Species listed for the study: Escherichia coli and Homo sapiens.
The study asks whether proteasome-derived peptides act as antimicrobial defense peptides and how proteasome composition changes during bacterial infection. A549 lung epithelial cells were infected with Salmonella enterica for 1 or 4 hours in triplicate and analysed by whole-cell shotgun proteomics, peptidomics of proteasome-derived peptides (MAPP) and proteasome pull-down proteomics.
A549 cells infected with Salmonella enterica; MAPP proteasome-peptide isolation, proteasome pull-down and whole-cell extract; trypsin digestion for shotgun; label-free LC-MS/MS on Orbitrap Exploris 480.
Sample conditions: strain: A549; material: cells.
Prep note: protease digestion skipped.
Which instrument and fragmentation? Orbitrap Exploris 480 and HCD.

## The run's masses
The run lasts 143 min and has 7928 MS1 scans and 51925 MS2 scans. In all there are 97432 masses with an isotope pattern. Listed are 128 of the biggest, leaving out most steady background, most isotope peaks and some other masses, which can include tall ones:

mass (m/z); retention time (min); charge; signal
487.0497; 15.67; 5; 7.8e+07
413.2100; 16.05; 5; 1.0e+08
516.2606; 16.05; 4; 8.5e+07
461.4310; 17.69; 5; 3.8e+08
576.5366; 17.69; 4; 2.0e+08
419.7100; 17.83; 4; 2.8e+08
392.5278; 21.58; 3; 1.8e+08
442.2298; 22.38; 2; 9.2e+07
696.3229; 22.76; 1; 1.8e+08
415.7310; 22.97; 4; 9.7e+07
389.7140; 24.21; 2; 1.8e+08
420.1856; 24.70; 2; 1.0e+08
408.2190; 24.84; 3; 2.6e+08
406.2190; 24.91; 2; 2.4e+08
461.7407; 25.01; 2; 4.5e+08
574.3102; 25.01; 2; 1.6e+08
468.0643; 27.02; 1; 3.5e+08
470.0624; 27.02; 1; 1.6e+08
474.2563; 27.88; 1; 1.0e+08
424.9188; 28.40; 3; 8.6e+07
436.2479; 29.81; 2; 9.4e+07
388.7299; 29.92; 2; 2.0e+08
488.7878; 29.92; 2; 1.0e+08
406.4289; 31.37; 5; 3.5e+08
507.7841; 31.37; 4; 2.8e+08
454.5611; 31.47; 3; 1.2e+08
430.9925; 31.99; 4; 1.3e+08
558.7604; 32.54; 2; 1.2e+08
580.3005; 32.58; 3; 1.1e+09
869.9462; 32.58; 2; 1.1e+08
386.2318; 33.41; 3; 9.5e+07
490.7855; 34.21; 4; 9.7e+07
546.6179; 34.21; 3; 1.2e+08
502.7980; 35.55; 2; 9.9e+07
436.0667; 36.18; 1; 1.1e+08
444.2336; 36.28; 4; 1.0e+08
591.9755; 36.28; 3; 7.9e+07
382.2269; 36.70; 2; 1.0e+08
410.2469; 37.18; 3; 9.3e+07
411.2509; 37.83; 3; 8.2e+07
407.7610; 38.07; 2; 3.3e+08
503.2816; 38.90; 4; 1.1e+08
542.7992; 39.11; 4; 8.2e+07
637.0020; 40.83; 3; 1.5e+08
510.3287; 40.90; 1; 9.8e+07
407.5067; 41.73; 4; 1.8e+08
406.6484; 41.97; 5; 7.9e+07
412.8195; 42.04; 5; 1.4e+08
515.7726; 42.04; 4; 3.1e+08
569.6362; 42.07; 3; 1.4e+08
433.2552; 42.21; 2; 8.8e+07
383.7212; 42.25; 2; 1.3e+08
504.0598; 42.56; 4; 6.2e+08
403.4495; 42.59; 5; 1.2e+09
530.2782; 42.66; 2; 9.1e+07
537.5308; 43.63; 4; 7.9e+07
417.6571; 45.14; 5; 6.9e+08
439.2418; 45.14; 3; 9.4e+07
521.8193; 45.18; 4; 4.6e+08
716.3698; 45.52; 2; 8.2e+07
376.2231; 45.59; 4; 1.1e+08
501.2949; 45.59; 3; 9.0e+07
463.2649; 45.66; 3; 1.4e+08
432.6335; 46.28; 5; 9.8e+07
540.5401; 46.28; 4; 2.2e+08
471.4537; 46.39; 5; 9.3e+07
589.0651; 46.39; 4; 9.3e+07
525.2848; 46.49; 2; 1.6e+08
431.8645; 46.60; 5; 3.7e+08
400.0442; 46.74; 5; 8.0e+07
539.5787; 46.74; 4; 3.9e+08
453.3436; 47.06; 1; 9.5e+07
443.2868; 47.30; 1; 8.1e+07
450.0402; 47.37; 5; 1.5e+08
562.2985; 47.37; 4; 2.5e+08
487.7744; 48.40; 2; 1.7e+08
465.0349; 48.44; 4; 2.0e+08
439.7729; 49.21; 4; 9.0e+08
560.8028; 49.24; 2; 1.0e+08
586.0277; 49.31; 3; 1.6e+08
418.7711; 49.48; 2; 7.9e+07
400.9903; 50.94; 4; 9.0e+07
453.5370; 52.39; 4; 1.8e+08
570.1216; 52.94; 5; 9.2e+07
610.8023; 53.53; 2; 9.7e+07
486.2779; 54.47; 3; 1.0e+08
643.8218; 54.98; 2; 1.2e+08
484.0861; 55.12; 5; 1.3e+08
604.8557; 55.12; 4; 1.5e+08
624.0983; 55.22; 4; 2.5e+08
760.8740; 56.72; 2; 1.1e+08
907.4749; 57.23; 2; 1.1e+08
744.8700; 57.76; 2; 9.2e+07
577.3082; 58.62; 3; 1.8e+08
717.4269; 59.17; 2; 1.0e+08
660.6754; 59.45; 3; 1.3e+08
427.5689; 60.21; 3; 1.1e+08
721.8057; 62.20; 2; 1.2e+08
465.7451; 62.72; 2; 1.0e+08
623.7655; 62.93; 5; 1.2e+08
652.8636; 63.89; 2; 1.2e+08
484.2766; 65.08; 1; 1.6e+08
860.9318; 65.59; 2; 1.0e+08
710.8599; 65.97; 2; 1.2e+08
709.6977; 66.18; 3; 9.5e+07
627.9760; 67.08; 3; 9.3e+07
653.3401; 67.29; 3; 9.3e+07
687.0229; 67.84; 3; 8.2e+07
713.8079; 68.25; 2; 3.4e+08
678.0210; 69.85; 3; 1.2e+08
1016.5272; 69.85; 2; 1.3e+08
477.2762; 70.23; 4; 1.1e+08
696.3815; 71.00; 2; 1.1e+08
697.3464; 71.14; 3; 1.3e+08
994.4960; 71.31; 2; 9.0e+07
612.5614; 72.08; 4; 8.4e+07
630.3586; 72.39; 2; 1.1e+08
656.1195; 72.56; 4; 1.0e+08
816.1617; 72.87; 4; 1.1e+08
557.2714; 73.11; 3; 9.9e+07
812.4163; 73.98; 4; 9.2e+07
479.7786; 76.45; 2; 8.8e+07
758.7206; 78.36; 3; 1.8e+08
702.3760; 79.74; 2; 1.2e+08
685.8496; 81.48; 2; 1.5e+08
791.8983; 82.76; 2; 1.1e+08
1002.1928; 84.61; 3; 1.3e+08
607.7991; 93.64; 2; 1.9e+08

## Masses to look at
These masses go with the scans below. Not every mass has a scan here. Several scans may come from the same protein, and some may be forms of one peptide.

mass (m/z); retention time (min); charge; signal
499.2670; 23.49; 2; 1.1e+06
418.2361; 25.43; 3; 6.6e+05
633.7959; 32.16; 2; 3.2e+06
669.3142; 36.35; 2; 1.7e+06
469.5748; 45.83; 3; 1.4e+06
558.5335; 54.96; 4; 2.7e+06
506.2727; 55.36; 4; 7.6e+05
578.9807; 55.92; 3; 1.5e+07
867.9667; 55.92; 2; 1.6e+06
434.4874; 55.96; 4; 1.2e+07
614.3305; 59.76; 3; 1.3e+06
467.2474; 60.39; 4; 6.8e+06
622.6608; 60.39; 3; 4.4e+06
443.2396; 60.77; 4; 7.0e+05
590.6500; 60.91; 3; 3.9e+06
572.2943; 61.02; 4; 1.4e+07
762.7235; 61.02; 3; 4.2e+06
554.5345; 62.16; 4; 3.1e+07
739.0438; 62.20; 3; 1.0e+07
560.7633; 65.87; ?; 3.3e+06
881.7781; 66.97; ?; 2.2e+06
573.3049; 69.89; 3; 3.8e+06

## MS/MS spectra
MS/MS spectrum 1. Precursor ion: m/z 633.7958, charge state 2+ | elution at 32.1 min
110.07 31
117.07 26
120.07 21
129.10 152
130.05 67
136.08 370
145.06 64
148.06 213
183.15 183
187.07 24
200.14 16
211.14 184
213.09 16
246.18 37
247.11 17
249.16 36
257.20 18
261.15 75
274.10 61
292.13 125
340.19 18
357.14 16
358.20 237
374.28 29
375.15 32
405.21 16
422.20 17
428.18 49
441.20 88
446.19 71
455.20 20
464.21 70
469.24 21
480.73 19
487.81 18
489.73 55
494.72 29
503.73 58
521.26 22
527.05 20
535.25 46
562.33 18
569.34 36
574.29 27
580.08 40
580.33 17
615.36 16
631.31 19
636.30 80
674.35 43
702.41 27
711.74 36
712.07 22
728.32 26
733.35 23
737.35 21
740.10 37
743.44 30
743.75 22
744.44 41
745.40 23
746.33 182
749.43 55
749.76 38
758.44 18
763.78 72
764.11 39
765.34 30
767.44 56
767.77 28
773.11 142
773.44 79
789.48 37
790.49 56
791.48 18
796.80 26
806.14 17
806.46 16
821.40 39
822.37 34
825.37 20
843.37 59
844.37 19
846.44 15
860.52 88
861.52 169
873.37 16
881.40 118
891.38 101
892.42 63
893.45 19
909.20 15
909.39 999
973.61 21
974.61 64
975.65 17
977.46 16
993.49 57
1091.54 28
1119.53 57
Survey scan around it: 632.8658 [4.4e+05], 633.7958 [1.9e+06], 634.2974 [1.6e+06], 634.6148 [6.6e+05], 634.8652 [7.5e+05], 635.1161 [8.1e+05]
Match: SGETAKGDYPLE (confidence 99%)
Source protein: Pyruvate kinase PKM (PKM, P14618)
Identified fragments:
117.07,a2
130.05,y1-H2O
136.08,imm Y
145.06,b2
148.06,y1
183.15,int(PL-CO)
187.07,int(GE)
200.14,int(AK)
211.14,int(PL)
261.15,y2
274.10,b3
340.19,y3-H2O
357.14,b4-H2O
358.20,y3
375.15,b4
428.18,b5-H2O
446.19,b5
455.20,b9 2+
464.21,int(KGDY)
494.72,b10-H2O 2+
503.73,b10 2+
521.26,y4
574.29,b6
631.31,b7
728.32,b8-H2O
746.33,b8
821.40,y7
881.40,a9
891.38,b9-H2O
909.39,b9
993.49,y9
1091.54,a11
1119.53,b11

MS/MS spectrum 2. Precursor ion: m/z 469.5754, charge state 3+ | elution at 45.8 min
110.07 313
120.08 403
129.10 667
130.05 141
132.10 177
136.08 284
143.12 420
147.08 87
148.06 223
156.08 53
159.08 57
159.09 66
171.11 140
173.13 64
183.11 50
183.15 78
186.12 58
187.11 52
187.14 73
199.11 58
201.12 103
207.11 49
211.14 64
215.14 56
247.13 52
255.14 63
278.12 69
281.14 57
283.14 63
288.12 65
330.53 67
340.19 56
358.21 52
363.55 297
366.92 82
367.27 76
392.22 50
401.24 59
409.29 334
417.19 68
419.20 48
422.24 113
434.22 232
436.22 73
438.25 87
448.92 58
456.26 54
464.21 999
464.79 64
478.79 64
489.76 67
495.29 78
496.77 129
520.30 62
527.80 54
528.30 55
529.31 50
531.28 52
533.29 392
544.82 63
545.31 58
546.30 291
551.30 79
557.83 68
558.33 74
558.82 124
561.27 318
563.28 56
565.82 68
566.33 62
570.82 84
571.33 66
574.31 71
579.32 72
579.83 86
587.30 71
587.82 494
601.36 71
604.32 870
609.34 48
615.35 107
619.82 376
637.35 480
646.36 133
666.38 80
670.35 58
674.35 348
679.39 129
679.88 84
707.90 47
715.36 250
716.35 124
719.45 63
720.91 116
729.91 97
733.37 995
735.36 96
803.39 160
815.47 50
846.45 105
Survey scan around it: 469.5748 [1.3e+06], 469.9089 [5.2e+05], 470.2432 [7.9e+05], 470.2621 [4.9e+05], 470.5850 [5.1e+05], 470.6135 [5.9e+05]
Match: KGDYPLEAVRMQ (confidence 99%)
Source protein: Pyruvate kinase PKM (PKM, P14618)
Identified fragments:
130.05,y1-NH3
136.08,imm Y
147.08,y1
186.12,b2
278.12,y2
281.14,b5 2+
283.14,b3-H2O
340.19,int(PLE)
417.19,y3-NH3
434.22,y3
436.22,a4
456.26,int(EAVR)
464.21,b4
533.29,y4
561.27,b5
587.30,y5-NH3
604.32,y5
646.36,a6
674.35,b6
715.36,y6-H2O
733.37,y6
803.39,b7
846.45,y7

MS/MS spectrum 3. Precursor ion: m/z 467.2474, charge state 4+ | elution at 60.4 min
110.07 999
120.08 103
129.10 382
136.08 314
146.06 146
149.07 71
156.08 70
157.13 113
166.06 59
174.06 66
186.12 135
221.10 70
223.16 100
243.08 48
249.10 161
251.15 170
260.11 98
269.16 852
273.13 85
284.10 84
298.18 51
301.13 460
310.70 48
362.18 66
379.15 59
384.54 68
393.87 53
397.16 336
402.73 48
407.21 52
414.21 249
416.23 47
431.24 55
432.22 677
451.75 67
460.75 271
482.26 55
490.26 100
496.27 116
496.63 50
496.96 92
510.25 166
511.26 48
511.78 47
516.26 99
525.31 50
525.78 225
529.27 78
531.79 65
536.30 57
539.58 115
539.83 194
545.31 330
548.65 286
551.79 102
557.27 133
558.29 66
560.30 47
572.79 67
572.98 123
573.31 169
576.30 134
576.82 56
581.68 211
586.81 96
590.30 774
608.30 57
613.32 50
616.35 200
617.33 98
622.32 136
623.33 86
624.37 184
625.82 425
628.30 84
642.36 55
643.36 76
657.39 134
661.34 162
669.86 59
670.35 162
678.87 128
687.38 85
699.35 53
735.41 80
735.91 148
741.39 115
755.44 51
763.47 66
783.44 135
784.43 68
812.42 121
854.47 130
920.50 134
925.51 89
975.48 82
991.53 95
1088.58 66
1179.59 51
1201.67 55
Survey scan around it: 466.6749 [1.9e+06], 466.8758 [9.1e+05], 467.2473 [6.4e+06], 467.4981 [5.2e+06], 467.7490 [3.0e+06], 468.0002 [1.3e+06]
Match: MQHLIAREAEAAIYHL (confidence 99%)
Source protein: Pyruvate kinase PKM (PKM, P14618)
Identified fragments:
110.07,imm H
136.08,imm Y
243.08,b2-NH3
251.15,y2-H2O
260.11,b2
269.16,y2
273.13,int(YH-CO)
301.13,int(YH)
379.15,b3-H2O
393.87,b10 3+
397.16,b3
414.21,y3-H2O
432.22,y3
482.26,a4
490.26,b8 2+
510.25,b4
525.78,b9 2+
536.30,y14 3+
545.31,y4
586.81,y10 2+
590.30,b10 2+
613.32,y11-H2O 2+
616.35,y5
622.32,y11 2+
623.33,b5
625.82,b11 2+
661.34,b12 2+
669.86,y12-H2O 2+
670.35,y12-NH3 2+
678.87,y12 2+
687.38,y6
735.41,y13 2+
1179.59,b10

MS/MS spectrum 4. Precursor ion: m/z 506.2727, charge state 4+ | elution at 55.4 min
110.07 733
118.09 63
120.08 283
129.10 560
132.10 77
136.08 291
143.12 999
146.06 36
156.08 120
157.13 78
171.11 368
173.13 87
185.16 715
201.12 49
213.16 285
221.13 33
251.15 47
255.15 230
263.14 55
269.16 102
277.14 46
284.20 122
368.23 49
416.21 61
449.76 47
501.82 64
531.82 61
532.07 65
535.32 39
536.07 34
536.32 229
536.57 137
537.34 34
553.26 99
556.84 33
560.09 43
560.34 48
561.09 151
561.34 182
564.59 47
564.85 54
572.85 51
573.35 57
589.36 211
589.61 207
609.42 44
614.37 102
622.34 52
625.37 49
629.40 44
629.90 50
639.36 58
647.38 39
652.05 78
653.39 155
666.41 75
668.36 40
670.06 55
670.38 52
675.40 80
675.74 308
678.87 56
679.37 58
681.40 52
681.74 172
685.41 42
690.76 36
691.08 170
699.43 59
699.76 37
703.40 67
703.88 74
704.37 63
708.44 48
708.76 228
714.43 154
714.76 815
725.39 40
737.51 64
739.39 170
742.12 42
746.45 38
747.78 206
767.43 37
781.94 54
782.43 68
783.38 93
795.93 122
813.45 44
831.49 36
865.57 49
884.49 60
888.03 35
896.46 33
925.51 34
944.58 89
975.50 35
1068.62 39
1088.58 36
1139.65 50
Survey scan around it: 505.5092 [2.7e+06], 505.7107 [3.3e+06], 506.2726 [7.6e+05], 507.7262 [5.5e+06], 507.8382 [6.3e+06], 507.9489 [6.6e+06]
Against scan 3, the neutral mass is about 156.10 Da heavier. Shared peaks include scan 3's y2 and y12 2+. Shifted by that mass, divided by the ion's charge: scan 3's b2 to 416.21 (b3 here), b3 to 553.26 (b4 here), b10 2+ to 668.36 (b11 2+ here), b11 2+ to 703.88 (b12 2+ here), b12 2+ to 739.39 (b13 2+ here).
Match: RMQHLIAREAEAAIYHL (confidence 99%)
Source protein: Pyruvate kinase PKM (PKM, P14618)
Identified fragments:
110.07,imm H
132.10,y1
136.08,imm Y
251.15,y2-H2O
269.16,y2
277.14,b4 2+
416.21,b3
553.26,b4
668.36,b11 2+
678.87,y12 2+
679.37,y12 2+ isotope
703.88,b12 2+
739.39,b13 2+
795.93,b14 2+

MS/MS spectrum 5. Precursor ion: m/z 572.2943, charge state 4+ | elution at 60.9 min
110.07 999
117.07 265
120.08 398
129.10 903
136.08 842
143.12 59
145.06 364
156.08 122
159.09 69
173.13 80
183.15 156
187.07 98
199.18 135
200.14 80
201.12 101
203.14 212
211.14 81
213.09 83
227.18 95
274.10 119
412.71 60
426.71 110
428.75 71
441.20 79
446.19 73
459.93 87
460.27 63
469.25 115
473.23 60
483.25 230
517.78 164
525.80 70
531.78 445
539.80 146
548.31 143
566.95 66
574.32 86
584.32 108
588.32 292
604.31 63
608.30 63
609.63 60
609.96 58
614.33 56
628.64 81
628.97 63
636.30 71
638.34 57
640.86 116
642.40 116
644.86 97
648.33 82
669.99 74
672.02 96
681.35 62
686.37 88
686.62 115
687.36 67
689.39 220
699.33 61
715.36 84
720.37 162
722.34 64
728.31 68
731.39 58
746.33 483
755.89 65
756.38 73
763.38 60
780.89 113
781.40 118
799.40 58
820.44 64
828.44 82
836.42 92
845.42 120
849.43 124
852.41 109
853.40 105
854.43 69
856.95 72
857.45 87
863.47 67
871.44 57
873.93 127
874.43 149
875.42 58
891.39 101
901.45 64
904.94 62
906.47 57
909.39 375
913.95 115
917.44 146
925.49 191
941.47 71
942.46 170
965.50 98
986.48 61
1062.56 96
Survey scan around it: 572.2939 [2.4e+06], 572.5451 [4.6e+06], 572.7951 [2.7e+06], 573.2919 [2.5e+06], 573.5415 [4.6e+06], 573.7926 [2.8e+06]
Against scan 1, this peptide measures about 1019.57 Da heavier. The peaks in common include that scan's b2, b3, b5, b8 and b9.
Match: SGETAKGDYPLEAVRMQHLIA (confidence 99%)
Source protein: Pyruvate kinase PKM (PKM, P14618)
Identified fragments:
110.07,imm H
117.07,a2
136.08,imm Y
145.06,b2
203.14,y2
274.10,b3
446.19,b5
459.93,y12 3+
584.32,y10 2+
614.33,y16 3+
640.86,y11 2+
689.39,y12 2+
728.31,b8-H2O
746.33,b8
828.44,y14 2+
853.40,b16 2+
856.95,y15 2+
857.45,y15 2+ isotope
891.39,b9-H2O
909.39,b9
917.44,b17 2+
1062.56,y19-H2O 2+

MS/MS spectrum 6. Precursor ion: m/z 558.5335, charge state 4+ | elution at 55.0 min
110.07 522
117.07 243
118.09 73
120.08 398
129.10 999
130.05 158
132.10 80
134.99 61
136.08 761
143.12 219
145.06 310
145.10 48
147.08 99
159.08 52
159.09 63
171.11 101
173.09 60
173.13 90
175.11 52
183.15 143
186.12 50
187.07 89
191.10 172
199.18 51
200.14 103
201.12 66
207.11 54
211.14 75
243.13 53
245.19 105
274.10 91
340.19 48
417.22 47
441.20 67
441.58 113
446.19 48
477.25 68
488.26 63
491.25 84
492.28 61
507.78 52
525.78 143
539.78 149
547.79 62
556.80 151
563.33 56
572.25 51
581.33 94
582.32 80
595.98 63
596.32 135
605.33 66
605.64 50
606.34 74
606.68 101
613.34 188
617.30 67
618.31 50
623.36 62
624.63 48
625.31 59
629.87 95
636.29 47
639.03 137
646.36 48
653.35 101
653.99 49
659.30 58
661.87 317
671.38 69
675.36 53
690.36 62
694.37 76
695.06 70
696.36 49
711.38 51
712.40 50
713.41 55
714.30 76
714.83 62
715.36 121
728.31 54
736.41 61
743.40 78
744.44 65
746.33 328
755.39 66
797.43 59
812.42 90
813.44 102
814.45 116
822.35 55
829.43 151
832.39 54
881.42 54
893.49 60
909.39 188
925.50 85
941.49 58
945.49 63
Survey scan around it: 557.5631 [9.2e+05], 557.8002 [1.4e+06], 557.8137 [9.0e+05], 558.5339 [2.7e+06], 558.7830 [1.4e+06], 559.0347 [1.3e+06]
Against scan 5, this peptide measures about 55.04 Da lighter. Shared peaks include scan 5's b2, b3, b5, b8 and b9. Shifted by that mass, divided by the ion's charge: scan 5's y10 2+ to 556.80 (y9 2+ here), y11 2+ to 613.34 (y10 2+ here), y12 2+ to 661.87 (y11 2+ here), y12 3+ to 441.58 (y11 3+ here), y15 2+ to 829.43 (y14 2+ here).
Match: SGETAKGDYPLEAVRM(ox)QHLI (confidence 99%)
Source protein: Pyruvate kinase PKM (PKM, P14618)
Identified fragments:
110.07,imm H
117.07,a2
132.10,y1
136.08,imm Y
145.06,b2
245.19,y2
274.10,b3
340.19,int(PLE)
441.58,y11 3+
446.19,b5
492.28,y8 2+
547.79,y9-H2O 2+
556.80,y9 2+
595.98,y15 3+
613.34,y10 2+
617.30,b17 3+
629.87,y11-CH4SO 2+
653.35,y17 3+
661.87,y11 2+
696.36,y18 3+
715.36,y19 3+
728.31,b8-H2O
743.40,y12 2+
746.33,b8
797.43,y14-CH4SO 2+
813.44,y6
829.43,y14 2+
909.39,b9

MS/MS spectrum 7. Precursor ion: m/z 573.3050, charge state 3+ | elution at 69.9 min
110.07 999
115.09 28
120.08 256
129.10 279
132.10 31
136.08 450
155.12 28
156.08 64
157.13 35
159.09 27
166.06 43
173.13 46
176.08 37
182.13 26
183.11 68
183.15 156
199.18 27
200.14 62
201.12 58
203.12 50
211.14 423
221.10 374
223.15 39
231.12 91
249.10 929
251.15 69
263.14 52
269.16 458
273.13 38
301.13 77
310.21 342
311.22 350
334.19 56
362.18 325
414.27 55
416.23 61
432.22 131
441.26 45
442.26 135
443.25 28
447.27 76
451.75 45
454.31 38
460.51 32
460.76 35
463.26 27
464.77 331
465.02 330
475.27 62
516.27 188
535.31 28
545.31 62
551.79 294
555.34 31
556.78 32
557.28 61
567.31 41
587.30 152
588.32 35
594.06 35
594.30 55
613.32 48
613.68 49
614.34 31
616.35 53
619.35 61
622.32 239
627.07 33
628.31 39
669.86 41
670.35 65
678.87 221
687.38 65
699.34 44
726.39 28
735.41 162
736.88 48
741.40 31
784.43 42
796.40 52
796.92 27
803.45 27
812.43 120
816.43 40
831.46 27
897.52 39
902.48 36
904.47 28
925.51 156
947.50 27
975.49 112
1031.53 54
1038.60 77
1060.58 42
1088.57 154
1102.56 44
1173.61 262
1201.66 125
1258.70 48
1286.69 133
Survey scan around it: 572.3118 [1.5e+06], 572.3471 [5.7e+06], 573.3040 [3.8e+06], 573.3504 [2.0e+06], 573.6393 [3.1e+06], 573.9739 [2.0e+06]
Against scan 3, the neutral mass is about 148.07 Da lighter. Recurring here: scan 3's y2, y3, y4, y5, y6, y11 2+, y12 2+ and y13 2+. Shifted by that mass, divided by the ion's charge: scan 3's b3 to 249.10 (b2 here), b4 to 362.18 (b3 here), b5 to 475.27 (b4 here), b8 2+ to 416.23 (b7 2+ here), b9 2+ to 451.75 (b8 2+ here).
Match: (pyro)-QHLIAREAEAAIYHL (confidence 99%)
Source protein: Pyruvate kinase PKM (PKM, P14618)
Identified fragments:
110.07,imm H
132.10,y1
136.08,imm Y
221.10,a2
249.10,b2
251.15,y2-H2O
269.16,y2
273.13,int(YH-CO)
301.13,int(YH)
334.19,a3
362.18,b3
416.23,b7 2+
432.22,y3
447.27,a4
451.75,b8 2+
454.31,int(LIAR)
475.27,b4
516.27,b9 2+
545.31,y4
551.79,b10 2+
587.30,b11 2+
613.32,y11-H2O 2+
616.35,y5
622.32,y11 2+
669.86,y12-H2O 2+
670.35,y12-NH3 2+
678.87,y12 2+
687.38,y6
735.41,y13 2+
816.43,y7
902.48,b8
1031.53,b9
1102.56,b10
1173.61,b11
1286.69,b12

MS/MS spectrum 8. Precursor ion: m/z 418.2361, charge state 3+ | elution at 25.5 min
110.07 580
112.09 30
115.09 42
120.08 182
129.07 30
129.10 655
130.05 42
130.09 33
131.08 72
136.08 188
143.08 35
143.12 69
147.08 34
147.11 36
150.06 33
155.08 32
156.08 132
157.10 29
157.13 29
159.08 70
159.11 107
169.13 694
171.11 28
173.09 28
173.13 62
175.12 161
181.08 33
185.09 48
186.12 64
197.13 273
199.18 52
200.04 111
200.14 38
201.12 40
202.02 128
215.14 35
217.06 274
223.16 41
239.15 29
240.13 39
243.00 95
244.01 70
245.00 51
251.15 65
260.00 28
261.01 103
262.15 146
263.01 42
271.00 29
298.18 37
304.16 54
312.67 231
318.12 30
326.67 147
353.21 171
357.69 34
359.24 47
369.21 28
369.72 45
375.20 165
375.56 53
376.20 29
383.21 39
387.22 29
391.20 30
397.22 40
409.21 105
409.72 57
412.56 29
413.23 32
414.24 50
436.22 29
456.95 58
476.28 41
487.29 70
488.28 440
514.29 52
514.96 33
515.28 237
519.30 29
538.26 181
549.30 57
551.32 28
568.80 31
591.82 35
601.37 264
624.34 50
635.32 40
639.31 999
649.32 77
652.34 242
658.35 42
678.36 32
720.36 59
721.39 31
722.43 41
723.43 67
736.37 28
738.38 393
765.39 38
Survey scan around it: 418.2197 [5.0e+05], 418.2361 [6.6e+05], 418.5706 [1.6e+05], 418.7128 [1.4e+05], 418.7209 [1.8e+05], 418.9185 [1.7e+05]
Match: VRMQHLIARE (confidence 99%)
Source protein: Pyruvate kinase PKM (PKM, P14618)
Identified fragments:
110.07,imm H
112.09,imm R-NH3
120.08,b2-NH3 2+
130.05,y1-H2O
239.15,b2-NH3
304.16,y2
326.67,b5 2+
369.72,y6 2+
387.22,b3
412.56,precursor-NH3 3+
488.28,y4
515.28,b4
568.80,y9-NH3 2+
601.37,y5
624.34,a5
652.34,b5

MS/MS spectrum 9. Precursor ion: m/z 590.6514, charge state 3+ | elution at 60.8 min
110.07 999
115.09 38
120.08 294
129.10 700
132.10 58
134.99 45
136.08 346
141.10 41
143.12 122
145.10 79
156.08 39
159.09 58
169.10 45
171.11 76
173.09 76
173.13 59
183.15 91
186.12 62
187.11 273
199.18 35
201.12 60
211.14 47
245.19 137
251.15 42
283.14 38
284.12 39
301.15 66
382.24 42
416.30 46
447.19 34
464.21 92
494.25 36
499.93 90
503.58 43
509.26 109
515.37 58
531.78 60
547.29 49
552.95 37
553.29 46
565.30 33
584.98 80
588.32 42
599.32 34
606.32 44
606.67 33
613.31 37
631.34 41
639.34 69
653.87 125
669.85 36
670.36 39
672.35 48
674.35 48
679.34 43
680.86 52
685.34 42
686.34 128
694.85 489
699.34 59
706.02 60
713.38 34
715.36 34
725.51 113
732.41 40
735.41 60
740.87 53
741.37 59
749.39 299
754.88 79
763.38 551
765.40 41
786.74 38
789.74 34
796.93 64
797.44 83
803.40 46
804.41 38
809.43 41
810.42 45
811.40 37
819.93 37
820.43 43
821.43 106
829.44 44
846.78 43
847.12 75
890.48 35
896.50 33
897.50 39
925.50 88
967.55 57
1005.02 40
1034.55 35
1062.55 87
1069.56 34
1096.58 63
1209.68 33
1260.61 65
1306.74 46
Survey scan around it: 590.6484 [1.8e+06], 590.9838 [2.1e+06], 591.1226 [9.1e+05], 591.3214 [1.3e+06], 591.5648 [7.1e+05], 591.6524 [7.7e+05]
Compared with scan 2, this peptide measures about 363.23 Da heavier. Shared peaks include scan 2's b2, b4, b6 and b7. Moved by the same mass: scan 2's y3 to 797.44 (y6 here), y4 to 896.50 (y7 here), y5 to 967.55 (y8 here), y6 to 1096.58 (y9 here), y7 to 1209.68 (y10 here).
Match: KGDYPLEAVRMQHLI (confidence 99%)
Source protein: Pyruvate kinase PKM (PKM, P14618)
Identified fragments:
110.07,imm H
132.10,y1
136.08,imm Y
143.12,int(AV-CO)
169.10,b2-NH3
171.11,int(AV)
183.15,int(PL-CO)
186.12,b2
211.14,int(PL)
245.19,y2
251.15,int(HL)
283.14,b3-H2O
284.12,b3-NH3
301.15,b3
382.24,y3
447.19,b4-NH3
464.21,b4
565.30,b10 2+
584.98,precursor-NH3 3+
653.87,y11 2+
674.35,b6
686.34,b12-NH3 2+
694.85,b12 2+
735.41,y12 2+
754.88,b13-NH3 2+
763.38,b13 2+
797.44,y6
803.40,b7
811.40,b14-NH3 2+
819.93,b14 2+
820.43,b14 2+ isotope
821.43,y14 2+
896.50,y7
967.55,y8
1096.58,y9
1209.68,y10
1306.74,y11

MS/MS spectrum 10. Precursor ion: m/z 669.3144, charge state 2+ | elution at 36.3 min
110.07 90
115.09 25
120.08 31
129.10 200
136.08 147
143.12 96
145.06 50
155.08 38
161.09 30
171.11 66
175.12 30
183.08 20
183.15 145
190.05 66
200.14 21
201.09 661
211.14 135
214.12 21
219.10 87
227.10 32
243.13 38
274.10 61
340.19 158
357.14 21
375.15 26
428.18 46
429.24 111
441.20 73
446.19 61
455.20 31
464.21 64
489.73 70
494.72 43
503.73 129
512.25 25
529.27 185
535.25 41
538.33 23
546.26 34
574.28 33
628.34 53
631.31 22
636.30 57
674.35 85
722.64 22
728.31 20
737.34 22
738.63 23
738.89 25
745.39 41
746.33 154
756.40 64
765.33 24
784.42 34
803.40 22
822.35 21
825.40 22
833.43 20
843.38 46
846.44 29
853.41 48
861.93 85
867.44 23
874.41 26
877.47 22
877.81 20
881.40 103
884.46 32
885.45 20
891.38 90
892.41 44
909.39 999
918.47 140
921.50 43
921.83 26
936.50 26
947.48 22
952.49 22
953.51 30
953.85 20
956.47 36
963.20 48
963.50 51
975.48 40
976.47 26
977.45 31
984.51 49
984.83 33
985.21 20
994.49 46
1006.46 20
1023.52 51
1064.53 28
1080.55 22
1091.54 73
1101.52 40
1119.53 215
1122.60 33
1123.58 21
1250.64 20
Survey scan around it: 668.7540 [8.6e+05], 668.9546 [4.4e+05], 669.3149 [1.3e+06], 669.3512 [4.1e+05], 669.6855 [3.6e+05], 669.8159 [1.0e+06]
Relative to scan 1, this peptide measures about 71.04 Da heavier. The peaks in common include that scan's b5, b6, b7, b8, b9, b9 2+, b10 2+ and b11. Moved by the same mass: scan 1's y1 to 219.10 (y2 here), y3 to 429.24 (y4 here), y9 to 1064.53 (y10 here).
Match: SGETAKGDYPLEA (confidence 99%)
Source protein: Pyruvate kinase PKM (PKM, P14618)
Identified fragments:
136.08,imm Y
145.06,b2
183.15,int(PL-CO)
200.14,int(AK)
201.09,y2-H2O
211.14,int(PL)
219.10,y2
243.13,int(LE)
274.10,b3
340.19,int(PLE)
357.14,b4-H2O
375.15,b4
428.18,b5-H2O
429.24,y4
446.19,b5
455.20,b9 2+
464.21,int(KGDY)
494.72,b10-H2O 2+
503.73,b10 2+
574.28,b6
631.31,b7
746.33,b8
881.40,a9
891.38,b9-H2O
909.39,b9
1006.46,b10
1064.53,y10
1091.54,a11
1101.52,b11-H2O
1119.53,b11

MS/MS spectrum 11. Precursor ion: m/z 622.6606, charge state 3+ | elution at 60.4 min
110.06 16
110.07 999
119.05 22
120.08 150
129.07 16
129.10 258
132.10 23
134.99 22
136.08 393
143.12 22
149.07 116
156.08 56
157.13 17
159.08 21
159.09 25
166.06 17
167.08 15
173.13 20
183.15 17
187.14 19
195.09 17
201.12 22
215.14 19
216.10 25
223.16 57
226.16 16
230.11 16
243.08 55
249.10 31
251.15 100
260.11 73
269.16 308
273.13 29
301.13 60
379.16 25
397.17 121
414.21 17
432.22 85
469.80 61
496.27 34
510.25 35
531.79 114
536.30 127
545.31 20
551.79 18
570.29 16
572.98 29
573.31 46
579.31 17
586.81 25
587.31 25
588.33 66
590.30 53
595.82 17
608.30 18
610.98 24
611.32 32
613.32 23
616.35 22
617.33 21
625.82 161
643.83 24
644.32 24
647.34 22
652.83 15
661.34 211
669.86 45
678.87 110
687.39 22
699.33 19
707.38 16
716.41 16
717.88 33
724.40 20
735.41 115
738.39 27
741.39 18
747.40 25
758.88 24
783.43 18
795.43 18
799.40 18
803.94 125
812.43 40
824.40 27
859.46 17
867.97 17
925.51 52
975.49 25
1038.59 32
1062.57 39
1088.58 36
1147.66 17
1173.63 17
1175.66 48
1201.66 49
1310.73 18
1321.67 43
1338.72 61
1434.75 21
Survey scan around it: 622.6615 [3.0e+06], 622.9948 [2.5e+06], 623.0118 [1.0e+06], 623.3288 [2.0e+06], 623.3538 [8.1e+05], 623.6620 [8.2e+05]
Same neutral mass as scan 3, in a different charge state and at about the same time. Shared peaks include that scan's y3, y4, y5, y6, y10 2+, y12 2+, y13 2+ and y14 3+.
Match: MQHLIAREAEAAIYHL (confidence 99%)
Source protein: Pyruvate kinase PKM (PKM, P14618)
Identified fragments:
110.07,imm H
132.10,y1
136.08,imm Y
243.08,b2-NH3
251.15,y2-H2O
260.11,b2
269.16,y2
273.13,int(YH-CO)
301.13,int(YH)
379.16,b3-H2O
397.17,b3
414.21,y3-H2O
432.22,y3
510.25,b4
536.30,y14 3+
545.31,y4
586.81,y10 2+
587.31,y10 2+ isotope
590.30,b10 2+
613.32,y11-H2O 2+
616.35,y5
625.82,b11 2+
652.83,b12-NH3 2+
661.34,b12 2+
669.86,y12-H2O 2+
678.87,y12 2+
687.39,y6
717.88,b13 2+
735.41,y13 2+
795.43,y14-NH3 2+
803.94,y14 2+
859.46,y15-NH3 2+
867.97,y15 2+
1321.67,b12
1338.72,y12-H2O
1434.75,b13

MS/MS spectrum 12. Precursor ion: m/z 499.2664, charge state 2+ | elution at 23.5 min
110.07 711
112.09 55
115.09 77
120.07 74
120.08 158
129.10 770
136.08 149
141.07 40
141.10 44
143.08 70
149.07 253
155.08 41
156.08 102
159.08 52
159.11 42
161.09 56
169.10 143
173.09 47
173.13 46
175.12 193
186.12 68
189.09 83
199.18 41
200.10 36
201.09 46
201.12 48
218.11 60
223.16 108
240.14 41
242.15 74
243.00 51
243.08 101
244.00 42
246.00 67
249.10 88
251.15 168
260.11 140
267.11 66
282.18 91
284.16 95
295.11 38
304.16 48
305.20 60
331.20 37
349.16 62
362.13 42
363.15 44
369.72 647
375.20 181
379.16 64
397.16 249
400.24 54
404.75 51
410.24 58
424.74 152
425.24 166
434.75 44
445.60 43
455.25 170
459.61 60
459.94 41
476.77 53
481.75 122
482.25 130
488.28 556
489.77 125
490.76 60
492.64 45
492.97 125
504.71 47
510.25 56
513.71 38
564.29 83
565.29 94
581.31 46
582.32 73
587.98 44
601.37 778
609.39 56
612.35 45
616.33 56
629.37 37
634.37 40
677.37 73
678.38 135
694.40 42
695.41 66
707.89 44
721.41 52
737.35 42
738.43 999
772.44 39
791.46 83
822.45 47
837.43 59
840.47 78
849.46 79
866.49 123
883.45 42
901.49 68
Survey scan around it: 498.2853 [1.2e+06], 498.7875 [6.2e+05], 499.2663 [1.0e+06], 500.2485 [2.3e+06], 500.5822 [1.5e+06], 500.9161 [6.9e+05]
Compared with scan 8, this peptide measures about 255.17 Da lighter. The peaks in common include scan 8's y2, y4, y5 and y6 2+. Shifted by that mass: scan 8's b4 to 260.11 (b2 here), b5 to 397.16 (b3 here).
Match: MQHLIARE (confidence 99%)
Source protein: Pyruvate kinase PKM (PKM, P14618)
Identified fragments:
110.07,imm H
112.09,imm R-NH3
223.16,int(HL-CO)
243.08,b2-NH3
251.15,int(HL)
260.11,b2
304.16,y2
369.72,y6 2+
375.20,y3
379.16,b3-H2O
397.16,b3
424.74,y7-H2O 2+
425.24,y7-NH3 2+
488.28,y4
510.25,b4
601.37,y5
738.43,y6
849.46,y7-NH3
866.49,y7

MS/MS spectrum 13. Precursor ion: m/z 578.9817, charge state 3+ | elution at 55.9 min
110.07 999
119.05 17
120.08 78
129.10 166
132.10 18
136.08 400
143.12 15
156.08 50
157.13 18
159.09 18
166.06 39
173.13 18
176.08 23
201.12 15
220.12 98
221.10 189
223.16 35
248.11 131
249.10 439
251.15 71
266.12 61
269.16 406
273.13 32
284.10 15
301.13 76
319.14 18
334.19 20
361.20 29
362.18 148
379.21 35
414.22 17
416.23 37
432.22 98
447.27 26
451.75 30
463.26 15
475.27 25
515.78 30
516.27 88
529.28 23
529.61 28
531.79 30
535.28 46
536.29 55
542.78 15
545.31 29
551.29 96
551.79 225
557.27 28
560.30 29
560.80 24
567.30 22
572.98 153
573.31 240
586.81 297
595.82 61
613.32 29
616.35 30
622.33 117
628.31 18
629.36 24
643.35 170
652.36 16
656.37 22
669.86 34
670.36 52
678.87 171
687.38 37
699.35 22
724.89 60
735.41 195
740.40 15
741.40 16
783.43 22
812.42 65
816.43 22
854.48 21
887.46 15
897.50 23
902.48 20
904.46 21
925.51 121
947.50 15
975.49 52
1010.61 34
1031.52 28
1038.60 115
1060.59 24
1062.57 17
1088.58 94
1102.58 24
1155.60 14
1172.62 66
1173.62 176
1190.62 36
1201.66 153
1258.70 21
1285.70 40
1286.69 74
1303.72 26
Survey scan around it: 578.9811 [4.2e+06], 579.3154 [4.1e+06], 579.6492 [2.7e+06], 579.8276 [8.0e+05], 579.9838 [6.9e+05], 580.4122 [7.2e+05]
Compared with scan 7, this peptide measures about 17.03 Da heavier. Recurring here: that scan's y3, y4, y5, y6, y7, y11 2+, y12 2+ and y13 2+. Moved by the same mass, divided by the ion's charge: that scan's b2 to 266.12, b3 to 379.21, b10 2+ to 560.30, b11 to 1190.62, b11 2+ to 595.82.
Match: QHLIAREAEAAIYHL (confidence 99%)
Source protein: Pyruvate kinase PKM (PKM, P14618)
Identified fragments:
110.07,imm H
132.10,y1
136.08,imm Y
248.11,b2-H2O
249.10,b2-NH3
251.15,y2-H2O
266.12,b2
269.16,y2
273.13,int(YH-CO)
301.13,int(YH)
361.20,b3-H2O
362.18,b3-NH3
379.21,b3
414.22,y3-H2O
416.23,b7-NH3 2+
432.22,y3
451.75,b8-NH3 2+
475.27,b4-NH3
515.78,b9-H2O 2+
516.27,b9-NH3 2+
536.29,y14 3+
545.31,y4
551.29,b10-H2O 2+
551.79,b10-NH3 2+
560.30,b10 2+
572.98,precursor-H2O 3+
573.31,precursor-NH3 3+
586.81,y10 2+
595.82,b11 2+
613.32,y11-H2O 2+
616.35,y5
622.33,y11 2+
643.35,b12-H2O 2+
652.36,b12 2+
669.86,y12-H2O 2+
670.36,y12-NH3 2+
678.87,y12 2+
687.38,y6
724.89,b13-H2O 2+
735.41,y13 2+
816.43,y7
887.46,y8
902.48,b8-NH3
1031.52,b9-NH3
1102.58,b10-NH3
1172.62,y10
1173.62,b11-NH3
1190.62,b11
1285.70,b12-H2O
1286.69,b12-NH3
1303.72,b12

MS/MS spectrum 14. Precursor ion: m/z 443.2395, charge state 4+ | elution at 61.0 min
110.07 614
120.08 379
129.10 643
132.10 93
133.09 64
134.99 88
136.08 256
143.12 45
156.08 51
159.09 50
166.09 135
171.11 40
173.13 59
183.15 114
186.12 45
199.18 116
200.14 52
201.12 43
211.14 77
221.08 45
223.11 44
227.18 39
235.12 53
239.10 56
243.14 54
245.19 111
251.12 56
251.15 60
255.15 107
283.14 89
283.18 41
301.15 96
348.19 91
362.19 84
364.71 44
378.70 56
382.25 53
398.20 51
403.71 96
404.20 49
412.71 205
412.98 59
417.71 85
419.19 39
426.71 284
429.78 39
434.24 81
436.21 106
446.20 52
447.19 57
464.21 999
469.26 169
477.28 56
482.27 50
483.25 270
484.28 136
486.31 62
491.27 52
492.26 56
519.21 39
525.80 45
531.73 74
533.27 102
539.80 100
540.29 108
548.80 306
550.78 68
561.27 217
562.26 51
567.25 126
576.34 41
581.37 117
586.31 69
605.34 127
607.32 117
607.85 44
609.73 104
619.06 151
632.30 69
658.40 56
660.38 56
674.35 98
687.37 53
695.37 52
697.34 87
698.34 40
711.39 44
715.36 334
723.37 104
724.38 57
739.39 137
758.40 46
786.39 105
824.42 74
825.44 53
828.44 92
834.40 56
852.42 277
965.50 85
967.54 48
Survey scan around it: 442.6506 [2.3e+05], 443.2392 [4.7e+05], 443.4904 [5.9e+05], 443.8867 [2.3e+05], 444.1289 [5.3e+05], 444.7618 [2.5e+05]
The same neutral mass as scan 9, in a different charge state and at about the same time. Recurring here: that scan's b2, b3, b4, b6, y1, y2 and y3.
Match: KGDYPLEAVRMQHLI (confidence 99%)
Source protein: Pyruvate kinase PKM (PKM, P14618)
Identified fragments:
110.07,imm H
132.10,y1
136.08,imm Y
186.12,b2
227.18,y2-H2O
245.19,y2
283.14,b3-H2O
301.15,b3
382.25,y3
446.20,b4-H2O
447.19,b4-NH3
464.21,b4
484.28,y8 2+
533.27,a5
539.80,y9-H2O 2+
540.29,y9-H2O 2+ isotope
548.80,y9 2+
561.27,b5
605.34,y10 2+
674.35,b6

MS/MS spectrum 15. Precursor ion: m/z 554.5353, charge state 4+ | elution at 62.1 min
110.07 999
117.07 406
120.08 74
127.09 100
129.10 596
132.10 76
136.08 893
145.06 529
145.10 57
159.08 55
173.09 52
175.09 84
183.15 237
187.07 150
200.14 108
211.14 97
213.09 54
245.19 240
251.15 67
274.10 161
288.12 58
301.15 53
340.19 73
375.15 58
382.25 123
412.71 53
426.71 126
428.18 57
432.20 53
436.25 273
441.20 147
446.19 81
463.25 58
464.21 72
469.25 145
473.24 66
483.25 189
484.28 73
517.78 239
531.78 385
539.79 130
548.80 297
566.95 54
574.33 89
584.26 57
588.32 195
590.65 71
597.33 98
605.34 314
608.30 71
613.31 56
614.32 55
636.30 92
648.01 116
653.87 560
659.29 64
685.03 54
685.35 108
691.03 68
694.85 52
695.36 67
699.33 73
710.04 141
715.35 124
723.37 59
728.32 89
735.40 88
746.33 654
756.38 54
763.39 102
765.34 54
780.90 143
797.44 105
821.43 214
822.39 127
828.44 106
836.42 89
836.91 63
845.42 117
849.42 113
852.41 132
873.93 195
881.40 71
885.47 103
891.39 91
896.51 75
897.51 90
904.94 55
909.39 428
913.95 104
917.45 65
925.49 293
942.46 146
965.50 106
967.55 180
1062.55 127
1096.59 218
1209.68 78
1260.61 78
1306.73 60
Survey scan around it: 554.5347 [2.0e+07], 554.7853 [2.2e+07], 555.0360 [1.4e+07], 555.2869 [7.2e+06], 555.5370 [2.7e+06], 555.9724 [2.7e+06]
Relative to scan 6, this peptide measures about 15.99 Da lighter. The peaks in common include scan 6's b2, b3, b5, b8, b9, y1 and y2. Moved by the same mass, divided by the ion's charge: that scan's y6 to 797.44, y8 2+ to 484.28, y9 2+ to 548.80, y10 2+ to 605.34, y11 2+ to 653.87.
Match: SGETAKGDYPLEAVRMQHLI (confidence 99%)
Source protein: Pyruvate kinase PKM (PKM, P14618)
Identified fragments:
110.07,imm H
117.07,a2
132.10,y1
136.08,imm Y
145.06,b2
145.10,int(TA-CO)
159.08,int(GE-CO)
173.09,int(TA)
183.15,int(PL-CO)
187.07,int(GE)
200.14,int(AK)
211.14,int(PL)
245.19,y2
251.15,int(HL)
274.10,b3
288.12,int(GET)
301.15,int(KGD)
340.19,int(PLE)
375.15,b4
382.25,y3
428.18,b5-H2O
436.25,y11 3+
446.19,b5
464.21,int(KGDY)
484.28,y8 2+
539.79,y9-H2O 2+
548.80,y9 2+
590.65,y15 3+
605.34,y10 2+
614.32,y16 3+
648.01,y17 3+
653.87,y11 2+
691.03,y18 3+
710.04,y19 3+
728.32,b8-H2O
735.40,y12 2+
746.33,b8
797.44,y6
821.43,y14 2+
881.40,a9
885.47,y15 2+
891.39,b9-H2O
896.51,y7
909.39,b9
917.45,b17 2+
967.55,y8
1096.59,y9
1209.68,y10
1306.73,y11

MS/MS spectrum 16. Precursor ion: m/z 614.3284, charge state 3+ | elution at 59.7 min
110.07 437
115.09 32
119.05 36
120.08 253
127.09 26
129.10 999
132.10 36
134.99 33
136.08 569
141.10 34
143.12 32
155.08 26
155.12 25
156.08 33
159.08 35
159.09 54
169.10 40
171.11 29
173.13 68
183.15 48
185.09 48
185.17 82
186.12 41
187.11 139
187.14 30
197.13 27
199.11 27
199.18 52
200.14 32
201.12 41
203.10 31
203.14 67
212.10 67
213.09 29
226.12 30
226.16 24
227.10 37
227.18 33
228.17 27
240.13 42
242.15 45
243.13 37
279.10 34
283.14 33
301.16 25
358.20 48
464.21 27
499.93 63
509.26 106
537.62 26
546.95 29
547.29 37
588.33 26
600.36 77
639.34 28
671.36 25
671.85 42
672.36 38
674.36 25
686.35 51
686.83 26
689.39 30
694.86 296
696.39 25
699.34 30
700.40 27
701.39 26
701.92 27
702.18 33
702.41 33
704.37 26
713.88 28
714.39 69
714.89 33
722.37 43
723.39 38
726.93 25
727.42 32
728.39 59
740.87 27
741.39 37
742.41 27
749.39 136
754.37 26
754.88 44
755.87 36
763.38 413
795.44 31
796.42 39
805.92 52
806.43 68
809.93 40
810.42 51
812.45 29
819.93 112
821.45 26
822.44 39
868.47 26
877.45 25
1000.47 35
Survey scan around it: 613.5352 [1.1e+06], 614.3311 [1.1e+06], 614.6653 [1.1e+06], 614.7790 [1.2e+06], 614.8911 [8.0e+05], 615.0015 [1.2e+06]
Compared with scan 9, the neutral mass is about 71.03 Da heavier. Recurring here: scan 9's b2, b3, b4, b6, b12 2+, b13 2+ and b14 2+. Moved by the same mass, divided by the ion's charge: that scan's y1 to 203.14 (y2 here), y11 2+ to 689.39 (y12 2+ here).
Match: KGDYPLEAVRMQHLIA (confidence 99%)
Source protein: Pyruvate kinase PKM (PKM, P14618)
Identified fragments:
110.07,imm H
136.08,imm Y
169.10,b2-NH3
186.12,b2
203.14,y2
283.14,b3-H2O
301.16,b3
464.21,b4
674.36,b6
686.35,b12-NH3 2+
689.39,y12 2+
694.86,b12 2+
754.37,b13-H2O 2+
754.88,b13-NH3 2+
763.38,b13 2+
819.93,b14 2+

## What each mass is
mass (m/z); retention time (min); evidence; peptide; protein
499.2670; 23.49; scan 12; MQHLIARE; PKM
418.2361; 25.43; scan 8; VRMQHLIARE; PKM
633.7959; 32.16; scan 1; SGETAKGDYPLE; PKM
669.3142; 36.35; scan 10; SGETAKGDYPLEA; PKM
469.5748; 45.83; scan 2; KGDYPLEAVRMQ; PKM
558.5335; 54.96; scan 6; SGETAKGDYPLEAVRM(ox)QHLI; PKM
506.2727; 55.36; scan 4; RMQHLIAREAEAAIYHL; PKM
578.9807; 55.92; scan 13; QHLIAREAEAAIYHL; PKM
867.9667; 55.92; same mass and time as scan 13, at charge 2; QHLIAREAEAAIYHL; PKM
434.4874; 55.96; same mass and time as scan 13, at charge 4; QHLIAREAEAAIYHL; PKM
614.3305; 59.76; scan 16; KGDYPLEAVRMQHLIA; PKM
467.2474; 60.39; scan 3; MQHLIAREAEAAIYHL; PKM
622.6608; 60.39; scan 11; MQHLIAREAEAAIYHL; PKM
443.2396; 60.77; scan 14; KGDYPLEAVRMQHLI; PKM
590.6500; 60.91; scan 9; KGDYPLEAVRMQHLI; PKM
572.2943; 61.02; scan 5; SGETAKGDYPLEAVRMQHLIA; PKM
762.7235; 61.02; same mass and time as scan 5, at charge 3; SGETAKGDYPLEAVRMQHLIA; PKM
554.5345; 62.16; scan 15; SGETAKGDYPLEAVRMQHLI; PKM
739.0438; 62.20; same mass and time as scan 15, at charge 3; SGETAKGDYPLEAVRMQHLI; PKM
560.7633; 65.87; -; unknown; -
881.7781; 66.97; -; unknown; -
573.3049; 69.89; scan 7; (pyro)-QHLIAREAEAAIYHL; PKM

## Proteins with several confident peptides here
- Scans 1, 2, 3, 4, 5, 6, 7, 8, 9, 10, 11, 12, 13, 14, 15 and 16: 12 peptides of Pyruvate kinase PKM (PKM, P14618). These scans cover residues 362-392 of its 531 residues.